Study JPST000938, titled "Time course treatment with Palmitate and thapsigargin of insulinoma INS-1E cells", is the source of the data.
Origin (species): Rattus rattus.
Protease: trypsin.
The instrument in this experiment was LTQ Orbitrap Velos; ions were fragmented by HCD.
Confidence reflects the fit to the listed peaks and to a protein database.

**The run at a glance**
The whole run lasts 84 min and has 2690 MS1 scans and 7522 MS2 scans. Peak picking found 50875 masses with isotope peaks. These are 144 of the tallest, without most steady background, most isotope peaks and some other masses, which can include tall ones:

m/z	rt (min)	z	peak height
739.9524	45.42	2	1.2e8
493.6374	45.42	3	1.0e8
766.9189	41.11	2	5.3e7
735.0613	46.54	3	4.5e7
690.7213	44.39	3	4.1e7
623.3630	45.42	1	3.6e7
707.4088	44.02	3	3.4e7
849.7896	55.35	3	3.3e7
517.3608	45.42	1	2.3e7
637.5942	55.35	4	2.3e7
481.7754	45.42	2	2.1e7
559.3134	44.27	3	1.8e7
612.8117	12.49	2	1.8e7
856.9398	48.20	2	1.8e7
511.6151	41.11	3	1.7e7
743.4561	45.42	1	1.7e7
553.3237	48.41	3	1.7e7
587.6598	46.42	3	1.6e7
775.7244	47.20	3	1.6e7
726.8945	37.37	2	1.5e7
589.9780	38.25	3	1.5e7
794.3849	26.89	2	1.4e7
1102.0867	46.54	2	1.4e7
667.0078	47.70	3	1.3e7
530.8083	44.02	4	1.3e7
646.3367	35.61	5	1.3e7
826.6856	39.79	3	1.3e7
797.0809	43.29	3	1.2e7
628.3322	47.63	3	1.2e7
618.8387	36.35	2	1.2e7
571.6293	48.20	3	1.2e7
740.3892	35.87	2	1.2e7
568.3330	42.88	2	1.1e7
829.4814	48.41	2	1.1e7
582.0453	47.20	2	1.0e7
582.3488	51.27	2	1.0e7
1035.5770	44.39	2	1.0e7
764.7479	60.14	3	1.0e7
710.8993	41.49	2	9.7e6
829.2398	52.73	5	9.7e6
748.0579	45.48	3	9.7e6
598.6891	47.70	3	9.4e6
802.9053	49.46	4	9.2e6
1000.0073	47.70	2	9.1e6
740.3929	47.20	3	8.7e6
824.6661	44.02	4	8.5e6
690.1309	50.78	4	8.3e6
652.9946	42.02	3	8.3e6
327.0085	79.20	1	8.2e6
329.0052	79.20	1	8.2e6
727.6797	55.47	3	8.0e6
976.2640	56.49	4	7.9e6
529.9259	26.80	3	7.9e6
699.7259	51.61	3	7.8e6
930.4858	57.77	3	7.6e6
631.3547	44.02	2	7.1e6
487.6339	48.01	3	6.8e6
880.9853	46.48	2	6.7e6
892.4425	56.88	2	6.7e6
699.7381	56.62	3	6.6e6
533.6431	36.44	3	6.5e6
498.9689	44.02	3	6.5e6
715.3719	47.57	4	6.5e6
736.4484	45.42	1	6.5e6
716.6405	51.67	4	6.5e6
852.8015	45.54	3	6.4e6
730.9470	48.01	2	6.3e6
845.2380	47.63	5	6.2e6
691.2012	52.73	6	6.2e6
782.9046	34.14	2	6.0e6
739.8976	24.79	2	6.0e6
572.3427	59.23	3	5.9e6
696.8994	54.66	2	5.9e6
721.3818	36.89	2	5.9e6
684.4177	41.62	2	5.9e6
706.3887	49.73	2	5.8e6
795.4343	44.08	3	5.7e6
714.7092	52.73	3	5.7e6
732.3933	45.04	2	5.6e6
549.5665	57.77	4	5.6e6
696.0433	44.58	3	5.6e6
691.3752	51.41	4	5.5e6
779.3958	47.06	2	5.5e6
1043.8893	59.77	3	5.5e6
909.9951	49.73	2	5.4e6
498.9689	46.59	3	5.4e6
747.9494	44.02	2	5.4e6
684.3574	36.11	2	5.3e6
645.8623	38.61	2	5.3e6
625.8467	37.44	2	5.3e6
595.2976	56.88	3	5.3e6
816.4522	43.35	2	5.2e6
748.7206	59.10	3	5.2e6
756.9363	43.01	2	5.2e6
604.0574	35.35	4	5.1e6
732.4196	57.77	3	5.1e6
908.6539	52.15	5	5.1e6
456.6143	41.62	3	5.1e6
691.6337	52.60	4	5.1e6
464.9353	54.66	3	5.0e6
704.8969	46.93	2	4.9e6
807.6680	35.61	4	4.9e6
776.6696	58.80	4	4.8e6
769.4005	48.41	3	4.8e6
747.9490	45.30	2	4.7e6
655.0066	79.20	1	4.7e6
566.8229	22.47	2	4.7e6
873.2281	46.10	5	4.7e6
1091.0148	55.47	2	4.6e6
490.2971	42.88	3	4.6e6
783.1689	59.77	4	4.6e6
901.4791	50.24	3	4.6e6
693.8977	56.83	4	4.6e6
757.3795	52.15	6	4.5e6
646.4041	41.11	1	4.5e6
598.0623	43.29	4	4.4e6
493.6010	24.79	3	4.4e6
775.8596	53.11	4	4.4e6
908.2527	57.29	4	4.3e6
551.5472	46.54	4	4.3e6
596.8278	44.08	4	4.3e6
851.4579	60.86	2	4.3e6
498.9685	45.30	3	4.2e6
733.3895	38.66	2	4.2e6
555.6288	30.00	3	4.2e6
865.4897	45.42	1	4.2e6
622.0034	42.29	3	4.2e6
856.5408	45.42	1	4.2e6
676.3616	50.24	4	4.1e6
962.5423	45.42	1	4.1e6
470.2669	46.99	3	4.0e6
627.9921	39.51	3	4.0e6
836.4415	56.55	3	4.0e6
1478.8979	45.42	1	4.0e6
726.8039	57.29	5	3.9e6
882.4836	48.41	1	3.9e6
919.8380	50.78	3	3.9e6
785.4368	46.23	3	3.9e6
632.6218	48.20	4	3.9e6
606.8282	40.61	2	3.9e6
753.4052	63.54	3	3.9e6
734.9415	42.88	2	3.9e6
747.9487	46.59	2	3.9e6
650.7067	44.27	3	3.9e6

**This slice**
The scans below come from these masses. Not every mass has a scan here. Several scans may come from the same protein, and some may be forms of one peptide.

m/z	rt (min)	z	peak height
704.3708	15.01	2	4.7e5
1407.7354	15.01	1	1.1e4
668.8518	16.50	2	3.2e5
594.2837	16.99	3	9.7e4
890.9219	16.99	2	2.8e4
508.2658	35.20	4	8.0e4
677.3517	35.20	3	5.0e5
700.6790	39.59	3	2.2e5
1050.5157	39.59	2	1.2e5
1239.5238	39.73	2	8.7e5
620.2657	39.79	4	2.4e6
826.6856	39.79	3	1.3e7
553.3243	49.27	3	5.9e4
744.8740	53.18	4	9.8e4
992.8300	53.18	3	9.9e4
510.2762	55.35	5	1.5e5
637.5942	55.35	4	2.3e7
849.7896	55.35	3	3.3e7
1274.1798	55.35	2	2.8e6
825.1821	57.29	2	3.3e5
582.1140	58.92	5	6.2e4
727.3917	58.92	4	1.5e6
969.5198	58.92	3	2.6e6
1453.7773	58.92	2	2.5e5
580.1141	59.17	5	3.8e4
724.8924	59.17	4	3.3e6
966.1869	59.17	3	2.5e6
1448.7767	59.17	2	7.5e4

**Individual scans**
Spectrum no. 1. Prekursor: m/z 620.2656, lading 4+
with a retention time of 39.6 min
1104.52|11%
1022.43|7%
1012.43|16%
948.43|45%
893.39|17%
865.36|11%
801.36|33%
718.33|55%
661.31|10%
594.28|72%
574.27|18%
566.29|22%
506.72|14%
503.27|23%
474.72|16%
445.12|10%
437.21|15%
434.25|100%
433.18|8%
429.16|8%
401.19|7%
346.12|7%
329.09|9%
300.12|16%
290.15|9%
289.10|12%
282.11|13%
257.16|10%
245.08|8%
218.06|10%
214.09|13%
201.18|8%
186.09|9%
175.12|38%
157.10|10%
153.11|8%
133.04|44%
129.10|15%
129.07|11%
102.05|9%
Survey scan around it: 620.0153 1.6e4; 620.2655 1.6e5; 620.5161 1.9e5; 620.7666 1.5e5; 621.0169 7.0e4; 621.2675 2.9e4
First choice: (itraq8)-EC(cam)PSDEC(cam)GAGVFM(ox)GSHFDR (prob. 99%)
From: Ubiquitin-ribosomal protein eS31 fusion protein (Rps27a, P62982, Rattus norvegicus)
Peak labels: 434.25 [b1], 594.28 [b2], 718.33 [y6], 948.43 [y8-CH4SO], 133.04 [C(cam) immonium], 175.12 [y1], 801.36 [y7-CH4SO], 566.29 [a2], 574.27 [y4], 893.39 [b5], 300.12 [internal PSD], 474.72 [y8-CH4SO++], 1012.43 [y8], 437.21 [y3], 129.10 [internal GV-CO], 506.72 [y8++], 282.11 [internal PSD-H2O], 289.10 [internal C(cam)GA], 865.36 [y7], 1104.52 [y10-CH4SO], 129.07 [internal GA], 661.31 [y5], 157.10 [internal GV], 218.06 [internal C(cam)G], 186.09 [internal GAG], 290.15 [y2], 102.05 [E immonium], 433.18 [y7++], 245.08 [internal DE], 429.16 [internal PSDE], 346.12 [internal C(cam)GAG], 1022.43 [b6], 401.19 [y7-CH4SO++]

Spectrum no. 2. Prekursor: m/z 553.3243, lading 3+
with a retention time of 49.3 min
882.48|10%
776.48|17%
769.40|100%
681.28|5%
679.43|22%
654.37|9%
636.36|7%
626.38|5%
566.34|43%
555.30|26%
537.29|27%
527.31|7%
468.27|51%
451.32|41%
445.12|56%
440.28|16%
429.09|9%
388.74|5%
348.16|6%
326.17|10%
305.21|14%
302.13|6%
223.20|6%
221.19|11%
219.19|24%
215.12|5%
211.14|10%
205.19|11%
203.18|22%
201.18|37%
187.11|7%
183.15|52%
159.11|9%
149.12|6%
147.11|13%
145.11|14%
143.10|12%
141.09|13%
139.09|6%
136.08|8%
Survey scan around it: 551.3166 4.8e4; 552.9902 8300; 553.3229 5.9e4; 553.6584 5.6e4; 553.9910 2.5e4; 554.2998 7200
First choice: (itraq8)-YSVDIPLDK(itraq8) (prob. 99%)
From: Large ribosomal subunit protein eL27 (Rpl27, P61354, Rattus norvegicus)
Peak labels: 769.40 [b4], 183.15 [internal IP-CO], 468.27 [b1], 566.34 [y2], 451.32 [y1], 537.29 [b2-H2O], 555.30 [b2], 679.43 [y3], 776.48 [y4], 440.28 [a1], 305.21 [intact tag], 326.17 [internal DIP], 882.48 [b5], 211.14 [internal IP], 654.37 [b3], 159.11 [internal SV-CO], 136.08 [Y immonium], 636.36 [b3-H2O], 527.31 [a2], 187.11 [internal SV], 302.13 [internal SVD], 388.74 [y4++], 626.38 [a3]

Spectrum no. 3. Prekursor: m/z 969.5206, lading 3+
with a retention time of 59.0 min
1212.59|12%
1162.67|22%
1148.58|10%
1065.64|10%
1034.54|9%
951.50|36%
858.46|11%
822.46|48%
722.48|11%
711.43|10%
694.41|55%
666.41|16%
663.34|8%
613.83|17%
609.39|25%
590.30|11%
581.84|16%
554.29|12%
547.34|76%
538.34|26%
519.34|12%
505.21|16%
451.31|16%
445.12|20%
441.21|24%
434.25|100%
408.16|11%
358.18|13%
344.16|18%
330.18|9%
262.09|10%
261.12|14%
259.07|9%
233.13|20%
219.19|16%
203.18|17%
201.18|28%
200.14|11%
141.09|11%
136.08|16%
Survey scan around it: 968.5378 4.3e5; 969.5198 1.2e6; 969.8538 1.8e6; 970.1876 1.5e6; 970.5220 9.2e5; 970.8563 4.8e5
First choice: (itraq8)-ELFQEM(ox)NIELIPPYM(ox)IASK(itraq8) (prob. 99%)
From: Actin-like protein 6A (Actl6a, Q4KM87, Rattus norvegicus)
Peak labels: 434.25 [b1], 547.34 [b2], 694.41 [b3], 822.46 [b4], 951.50 [b5], 538.34 [y2], 609.39 [y3], 1162.67 [y8-CH4SO], 233.13 [internal PY-CO], 613.83 [y8++], 136.08 [Y immonium], 451.31 [y1], 666.41 [a3], 505.21 [internal PPYM(ox)], 581.84 [y8-CH4SO++], 261.12 [internal PY], 358.18 [internal PPY], 1212.59 [b7], 519.34 [a2], 722.48 [y4], 408.16 [internal PYM(ox)], 262.09 [internal M(ox)N], 1148.58 [b7-CH4SO], 1034.54 [y15-NH3++]

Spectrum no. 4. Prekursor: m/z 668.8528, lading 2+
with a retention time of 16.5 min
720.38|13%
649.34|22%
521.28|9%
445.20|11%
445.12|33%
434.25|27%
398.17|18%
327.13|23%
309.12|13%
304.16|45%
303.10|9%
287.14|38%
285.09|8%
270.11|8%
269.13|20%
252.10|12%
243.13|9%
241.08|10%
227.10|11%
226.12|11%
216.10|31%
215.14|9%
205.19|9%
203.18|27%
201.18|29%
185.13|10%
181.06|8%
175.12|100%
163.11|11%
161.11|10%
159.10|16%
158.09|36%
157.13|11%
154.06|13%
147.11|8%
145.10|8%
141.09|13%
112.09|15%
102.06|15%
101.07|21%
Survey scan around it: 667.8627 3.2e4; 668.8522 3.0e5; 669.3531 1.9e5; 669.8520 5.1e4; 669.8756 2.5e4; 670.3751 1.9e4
First choice: (itraq8)-ESQAALEER (prob. 99%)
From: Protein O-GlcNAcase (Oga, Q8VIJ5, Rattus norvegicus)
Peak labels: 175.12 [y1], 304.16 [y2], 287.14 [y2-NH3], 158.09 [y1-NH3], 434.25 [b1], 649.34 [b3], 101.07 [Q immonium], 102.06 [E immonium], 112.09 [R-NH3 immonium], 720.38 [b4], 521.28 [b2]

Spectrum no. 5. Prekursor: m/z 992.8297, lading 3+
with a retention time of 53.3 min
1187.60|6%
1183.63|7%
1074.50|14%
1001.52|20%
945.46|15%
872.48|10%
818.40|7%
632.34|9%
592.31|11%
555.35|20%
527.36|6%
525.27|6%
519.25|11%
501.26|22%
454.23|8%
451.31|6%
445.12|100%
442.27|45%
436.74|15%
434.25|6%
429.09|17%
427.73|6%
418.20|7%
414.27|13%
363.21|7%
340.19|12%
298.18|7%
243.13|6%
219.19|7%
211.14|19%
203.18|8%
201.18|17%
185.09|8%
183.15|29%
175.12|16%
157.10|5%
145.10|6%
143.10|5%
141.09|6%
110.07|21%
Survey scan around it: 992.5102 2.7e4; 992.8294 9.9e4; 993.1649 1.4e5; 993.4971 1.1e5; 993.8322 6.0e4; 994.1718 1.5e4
First choice: (itraq8)-HISTEEISPLENAIETM(ox)ELTNER (prob. 90%)
From: Dedicator of cytokinesis 5 (Dock5, A0A8I5ZK89, Rattus norvegicus)
Peak labels: 442.27 [b1], 183.15 [internal PL-CO], 501.26 [b6++], 110.07 [H immonium], 1001.52 [b6], 555.35 [b2], 211.14 [internal PL], 175.12 [y1], 945.46 [y8-CH4SO], 436.74 [b5++], 1074.50 [y9-CH4SO], 414.27 [a1], 340.19 [internal PLE], 592.31 [b8-H2O++], 519.25 [y4], 872.48 [b5], 632.34 [y5], 185.09 [internal SP], 454.23 [internal PLEN], 418.20 [y3], 298.18 [internal ISP], 363.21 [b4-H2O++], 1183.63 [b8-H2O], 527.36 [a2], 427.73 [b5-H2O++], 525.27 [internal PLENA], 1187.60 [y10-CH4SO], 243.13 [internal EI], 157.10 [internal SP-CO]

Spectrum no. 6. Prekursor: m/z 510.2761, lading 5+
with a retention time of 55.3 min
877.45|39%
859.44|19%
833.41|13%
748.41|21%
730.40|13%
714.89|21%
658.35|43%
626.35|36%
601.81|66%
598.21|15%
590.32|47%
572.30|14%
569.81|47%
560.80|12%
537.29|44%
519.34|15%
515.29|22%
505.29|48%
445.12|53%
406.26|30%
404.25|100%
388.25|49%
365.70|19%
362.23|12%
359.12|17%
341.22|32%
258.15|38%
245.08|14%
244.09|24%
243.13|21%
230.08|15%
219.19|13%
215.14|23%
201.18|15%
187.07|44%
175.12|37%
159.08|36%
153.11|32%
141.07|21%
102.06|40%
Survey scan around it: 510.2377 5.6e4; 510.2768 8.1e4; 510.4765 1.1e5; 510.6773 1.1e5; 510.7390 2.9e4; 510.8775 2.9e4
First choice: (itraq8)-TLNDELEIIEGM(ox)K(itraq8)FDR (prob. 99%)
From: 60 kDa heat shock protein, mitochondrial (Hspd1, P63039, Rattus norvegicus)
Peak labels: 601.81 [y7++], 505.29 [y6-CH4SO++], 569.81 [y7-CH4SO++], 537.29 [y6++], 658.35 [y8++], 102.06 [E immonium], 877.45 [b5], 175.12 [y1], 626.35 [y8-CH4SO++], 406.26 [b1], 714.89 [y9++], 748.41 [b4], 859.44 [b5-H2O], 359.12 [internal NDE], 519.34 [b2], 730.40 [b4-H2O]

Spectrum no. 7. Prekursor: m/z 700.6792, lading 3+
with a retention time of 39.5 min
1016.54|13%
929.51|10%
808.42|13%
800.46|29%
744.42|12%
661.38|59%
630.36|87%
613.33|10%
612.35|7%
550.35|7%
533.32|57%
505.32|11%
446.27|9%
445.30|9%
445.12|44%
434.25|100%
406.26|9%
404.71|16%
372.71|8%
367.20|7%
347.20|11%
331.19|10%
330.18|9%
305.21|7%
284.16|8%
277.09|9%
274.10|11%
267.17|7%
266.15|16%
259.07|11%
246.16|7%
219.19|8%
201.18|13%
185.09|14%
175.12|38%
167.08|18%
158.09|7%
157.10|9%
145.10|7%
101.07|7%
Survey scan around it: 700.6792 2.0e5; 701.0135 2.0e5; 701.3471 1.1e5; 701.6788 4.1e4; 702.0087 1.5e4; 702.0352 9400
First choice: (itraq8)-EVQM(ox)M(ox)ESEGLPSVTAR (prob. 99%)
From: Golgin B1 (Golgb1, G3V6A8, Rattus norvegicus)
Peak labels: 434.25 [b1], 630.36 [y6], 661.38 [b3], 533.32 [b2], 175.12 [y1], 800.46 [y8], 167.08 [internal PS-H2O], 266.15 [internal PSV-H2O], 185.09 [internal PS], 1016.54 [y10], 808.42 [b4], 744.42 [b4-CH4SO], 274.10 [internal SEG], 259.07 [internal M(ox)E-H2O], 347.20 [y3], 505.32 [a2], 929.51 [y9], 613.33 [y6-NH3], 446.27 [y4], 277.09 [internal M(ox)E], 157.10 [internal PS-CO], 406.26 [a1], 330.18 [y3-NH3], 284.16 [internal PSV], 612.35 [y6-H2O], 158.09 [y1-NH3], 101.07 [Q immonium], 305.21 [intact tag], 246.16 [y2]

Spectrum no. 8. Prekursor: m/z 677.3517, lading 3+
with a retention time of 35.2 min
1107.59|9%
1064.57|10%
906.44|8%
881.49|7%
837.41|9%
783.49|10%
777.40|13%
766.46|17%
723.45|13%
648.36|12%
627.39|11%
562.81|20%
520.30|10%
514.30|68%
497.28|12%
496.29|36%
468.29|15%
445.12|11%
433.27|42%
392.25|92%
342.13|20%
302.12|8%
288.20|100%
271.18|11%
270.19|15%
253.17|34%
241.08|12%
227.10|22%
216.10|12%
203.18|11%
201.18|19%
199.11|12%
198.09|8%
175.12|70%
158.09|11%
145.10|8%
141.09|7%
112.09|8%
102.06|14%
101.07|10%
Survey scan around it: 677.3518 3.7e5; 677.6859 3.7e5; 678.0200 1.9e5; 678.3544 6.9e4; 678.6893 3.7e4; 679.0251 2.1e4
First choice: (itraq8)-QSQEEPEDLRPEIR (prob. 99%)
From: Bcl-2-like protein 11 (Bcl2l11, O88498, Rattus norvegicus)
Peak labels: 288.20 [y2], 392.25 [y6++], 175.12 [y1], 514.30 [y4], 433.27 [b1], 496.29 [y4-H2O], 227.10 [internal EP], 342.13 [internal PED], 562.81 [y9++], 766.46 [y6-NH3], 270.19 [y2-H2O], 102.06 [E immonium], 777.40 [b4], 497.28 [y4-NH3], 199.11 [internal EP-CO], 216.10 [internal SQ], 648.36 [b3], 158.09 [y1-NH3], 271.18 [y2-NH3], 101.07 [Q immonium], 783.49 [y6], 520.30 [b2], 1107.59 [y9-NH3], 906.44 [b5], 198.09 [internal SQ-H2O], 112.09 [R-NH3 immonium], 881.49 [y7-NH3]

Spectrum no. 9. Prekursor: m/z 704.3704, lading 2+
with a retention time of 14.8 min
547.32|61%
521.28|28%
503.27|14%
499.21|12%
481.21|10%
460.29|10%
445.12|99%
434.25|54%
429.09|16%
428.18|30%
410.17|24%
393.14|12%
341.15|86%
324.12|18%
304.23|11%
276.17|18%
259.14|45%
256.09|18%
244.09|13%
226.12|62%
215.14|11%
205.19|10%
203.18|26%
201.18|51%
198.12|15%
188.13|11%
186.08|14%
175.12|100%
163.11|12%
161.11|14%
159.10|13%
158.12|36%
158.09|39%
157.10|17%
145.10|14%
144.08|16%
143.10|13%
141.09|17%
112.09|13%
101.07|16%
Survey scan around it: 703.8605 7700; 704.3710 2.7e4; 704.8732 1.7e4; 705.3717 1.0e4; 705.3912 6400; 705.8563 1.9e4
First choice: (itraq8)-ESPQDSAITR (prob. 99%)
From: RAB GTPase activating protein 1 (Rabgap1, D3ZX42, Rattus norvegicus)
Peak labels: 175.12 [y1], 341.15 [internal PQD], 547.32 [y5], 434.25 [b1], 259.14 [y2-NH3], 158.09 [y1-NH3], 428.18 [internal SPQD], 521.28 [b2], 276.17 [y2], 101.07 [Q immonium], 503.27 [b2-H2O], 112.09 [R-NH3 immonium], 499.21 [internal PQDSA], 460.29 [y4]

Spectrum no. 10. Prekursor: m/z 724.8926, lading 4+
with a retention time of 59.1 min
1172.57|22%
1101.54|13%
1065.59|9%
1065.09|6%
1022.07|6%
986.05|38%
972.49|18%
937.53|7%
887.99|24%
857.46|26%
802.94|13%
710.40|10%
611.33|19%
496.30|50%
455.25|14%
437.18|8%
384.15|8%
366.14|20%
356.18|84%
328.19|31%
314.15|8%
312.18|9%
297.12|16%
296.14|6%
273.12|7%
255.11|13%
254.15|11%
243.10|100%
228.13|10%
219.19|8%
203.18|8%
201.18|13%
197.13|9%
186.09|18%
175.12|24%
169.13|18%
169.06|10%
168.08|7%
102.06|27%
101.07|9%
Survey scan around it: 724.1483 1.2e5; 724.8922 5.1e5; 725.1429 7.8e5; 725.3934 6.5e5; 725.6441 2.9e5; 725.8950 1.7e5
First choice: (ac)-AELVQGQSAPVGLK(itraq8)AEDFVDALHR (prob. 99%)
From: Far upstream element binding protein 3 (Fubp3, G3V829, Rattus norvegicus)
Peak labels: 243.10 [b2], 356.18 [b3], 496.30 [y4], 986.05 [y15++], 328.19 [a3], 102.06 [E immonium], 857.46 [y7], 175.12 [y1], 887.99 [y13++], 1172.57 [y10], 611.33 [y5], 169.13 [internal PV-CO], 186.09 [internal QG], 972.49 [y8], 455.25 [b4], 802.94 [y11++], 255.11 [internal GQS-H2O], 1101.54 [y9], 254.15 [internal PVG], 710.40 [y6], 228.13 [internal VQ], 197.13 [internal PV], 1065.59 [y17++ iso1], 312.18 [y2], 101.07 [Q immonium], 314.15 [internal QGQ], 273.12 [internal GQS], 937.53 [y14++], 1065.09 [y17++]

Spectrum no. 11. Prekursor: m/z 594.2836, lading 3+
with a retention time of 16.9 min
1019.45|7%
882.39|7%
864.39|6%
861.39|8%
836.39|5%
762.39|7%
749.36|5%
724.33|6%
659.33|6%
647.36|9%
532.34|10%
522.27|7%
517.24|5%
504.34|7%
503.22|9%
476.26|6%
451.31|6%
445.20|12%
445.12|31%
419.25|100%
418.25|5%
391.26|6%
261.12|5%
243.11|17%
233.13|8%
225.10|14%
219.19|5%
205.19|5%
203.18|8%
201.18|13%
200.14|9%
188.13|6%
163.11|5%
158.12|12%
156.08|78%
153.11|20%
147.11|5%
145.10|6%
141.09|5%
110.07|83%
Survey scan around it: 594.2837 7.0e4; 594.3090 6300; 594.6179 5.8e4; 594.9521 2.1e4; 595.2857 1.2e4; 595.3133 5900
First choice: (itraq8)-NIDDGTSDRPYSH (prob. 99%)
From: Large ribosomal subunit protein eL27 (Rpl27, P61354, Rattus norvegicus)
Peak labels: 419.25 [b1], 110.07 [H immonium], 156.08 [y1], 243.11 [y2], 225.10 [y2-H2O], 532.34 [b2], 503.22 [y4], 647.36 [b3], 233.13 [internal PY-CO], 861.39 [y7], 762.39 [b4], 504.34 [a2], 1019.45 [y9], 659.33 [y5], 391.26 [a1], 261.12 [internal PY]

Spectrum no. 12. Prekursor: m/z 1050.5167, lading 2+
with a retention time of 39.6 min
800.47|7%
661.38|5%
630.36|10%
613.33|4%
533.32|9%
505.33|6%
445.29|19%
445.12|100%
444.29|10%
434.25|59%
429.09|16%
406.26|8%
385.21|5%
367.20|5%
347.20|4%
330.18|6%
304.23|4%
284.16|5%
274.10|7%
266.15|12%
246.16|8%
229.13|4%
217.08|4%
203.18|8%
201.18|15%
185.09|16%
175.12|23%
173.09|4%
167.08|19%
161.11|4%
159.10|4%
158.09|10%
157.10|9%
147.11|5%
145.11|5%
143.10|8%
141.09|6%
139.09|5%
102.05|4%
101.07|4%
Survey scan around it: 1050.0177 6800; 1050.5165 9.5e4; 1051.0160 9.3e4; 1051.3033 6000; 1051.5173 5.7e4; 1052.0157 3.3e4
Same neutral mass as scan 7, at another charge and at about the same time. The peaks in common include scan 7's b1, b2, b3, y1, y2, y3, y6 and y8.
First choice: (itraq8)-EVQM(ox)M(ox)ESEGLPSVTAR (prob. 99%)
From: Golgin B1 (Golgb1, G3V6A8, Rattus norvegicus)
Peak labels: 434.25 [b1], 175.12 [y1], 266.15 [internal PSV-H2O], 630.36 [y6], 158.09 [y1-NH3], 533.32 [b2], 406.26 [a1], 246.16 [y2], 274.10 [internal SEG], 800.47 [y8], 330.18 [y3-NH3], 505.33 [a2], 385.21 [internal PSVT], 661.38 [b3], 284.16 [internal PSV], 102.05 [E immonium], 347.20 [y3], 229.13 [y2-NH3], 101.07 [Q immonium], 613.33 [y6-NH3]

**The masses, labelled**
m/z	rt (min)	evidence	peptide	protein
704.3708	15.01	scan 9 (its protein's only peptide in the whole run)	(itraq8)-ESPQDSAITR	Rabgap1 (rests on one peptide)
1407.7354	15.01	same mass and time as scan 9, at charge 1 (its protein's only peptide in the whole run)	(itraq8)-ESPQDSAITR	Rabgap1 (rests on one peptide)
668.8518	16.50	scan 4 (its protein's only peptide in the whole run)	(itraq8)-ESQAALEER	Oga (rests on one peptide)
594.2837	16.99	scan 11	(itraq8)-NIDDGTSDRPYSH	Rpl27
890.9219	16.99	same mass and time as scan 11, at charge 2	(itraq8)-NIDDGTSDRPYSH	Rpl27
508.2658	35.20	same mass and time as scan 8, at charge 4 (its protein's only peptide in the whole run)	(itraq8)-QSQEEPEDLRPEIR	Bcl2l11 (rests on one peptide)
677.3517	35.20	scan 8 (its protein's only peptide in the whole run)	(itraq8)-QSQEEPEDLRPEIR	Bcl2l11 (rests on one peptide)
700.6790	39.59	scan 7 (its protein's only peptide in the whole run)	(itraq8)-EVQM(ox)M(ox)ESEGLPSVTAR	Golgb1 (rests on one peptide)
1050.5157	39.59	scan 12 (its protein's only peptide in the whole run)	(itraq8)-EVQM(ox)M(ox)ESEGLPSVTAR	Golgb1 (rests on one peptide)
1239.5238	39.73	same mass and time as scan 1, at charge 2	(itraq8)-EC(cam)PSDEC(cam)GAGVFM(ox)GSHFDR	Rps27a
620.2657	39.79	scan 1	(itraq8)-EC(cam)PSDEC(cam)GAGVFM(ox)GSHFDR	Rps27a
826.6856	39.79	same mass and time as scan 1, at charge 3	(itraq8)-EC(cam)PSDEC(cam)GAGVFM(ox)GSHFDR	Rps27a
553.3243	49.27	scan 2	(itraq8)-YSVDIPLDK(itraq8)	Rpl27
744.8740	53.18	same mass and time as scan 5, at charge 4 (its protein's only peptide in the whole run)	(itraq8)-HISTEEISPLENAIETM(ox)ELTNER	Dock5 (rests on one peptide)
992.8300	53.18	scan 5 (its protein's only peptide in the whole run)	(itraq8)-HISTEEISPLENAIETM(ox)ELTNER	Dock5 (rests on one peptide)
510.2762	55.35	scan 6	(itraq8)-TLNDELEIIEGM(ox)K(itraq8)FDR	Hspd1
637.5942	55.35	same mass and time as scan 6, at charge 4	(itraq8)-TLNDELEIIEGM(ox)K(itraq8)FDR	Hspd1
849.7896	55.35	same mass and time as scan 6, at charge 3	(itraq8)-TLNDELEIIEGM(ox)K(itraq8)FDR	Hspd1
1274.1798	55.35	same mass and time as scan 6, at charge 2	(itraq8)-TLNDELEIIEGM(ox)K(itraq8)FDR	Hspd1
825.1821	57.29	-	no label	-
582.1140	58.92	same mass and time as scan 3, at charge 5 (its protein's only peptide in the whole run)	(itraq8)-ELFQEM(ox)NIELIPPYM(ox)IASK(itraq8)	Actl6a (rests on one peptide)
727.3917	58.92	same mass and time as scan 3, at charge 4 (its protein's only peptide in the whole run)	(itraq8)-ELFQEM(ox)NIELIPPYM(ox)IASK(itraq8)	Actl6a (rests on one peptide)
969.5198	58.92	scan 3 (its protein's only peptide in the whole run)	(itraq8)-ELFQEM(ox)NIELIPPYM(ox)IASK(itraq8)	Actl6a (rests on one peptide)
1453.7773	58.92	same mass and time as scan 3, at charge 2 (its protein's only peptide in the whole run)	(itraq8)-ELFQEM(ox)NIELIPPYM(ox)IASK(itraq8)	Actl6a (rests on one peptide)
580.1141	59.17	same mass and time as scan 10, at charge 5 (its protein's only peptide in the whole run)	(ac)-AELVQGQSAPVGLK(itraq8)AEDFVDALHR	Fubp3 (rests on one peptide)
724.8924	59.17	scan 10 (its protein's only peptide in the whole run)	(ac)-AELVQGQSAPVGLK(itraq8)AEDFVDALHR	Fubp3 (rests on one peptide)
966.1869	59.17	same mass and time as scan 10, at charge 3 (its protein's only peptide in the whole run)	(ac)-AELVQGQSAPVGLK(itraq8)AEDFVDALHR	Fubp3 (rests on one peptide)
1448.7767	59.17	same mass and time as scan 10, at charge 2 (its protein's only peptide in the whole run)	(ac)-AELVQGQSAPVGLK(itraq8)AEDFVDALHR	Fubp3 (rests on one peptide)

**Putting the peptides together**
- Scans 2 and 11: 2 peptides of Large ribosomal subunit protein eL27 (Rpl27, P61354, Rattus norvegicus). These scans cover residues 28-40 and 85-93 of its 136 residues.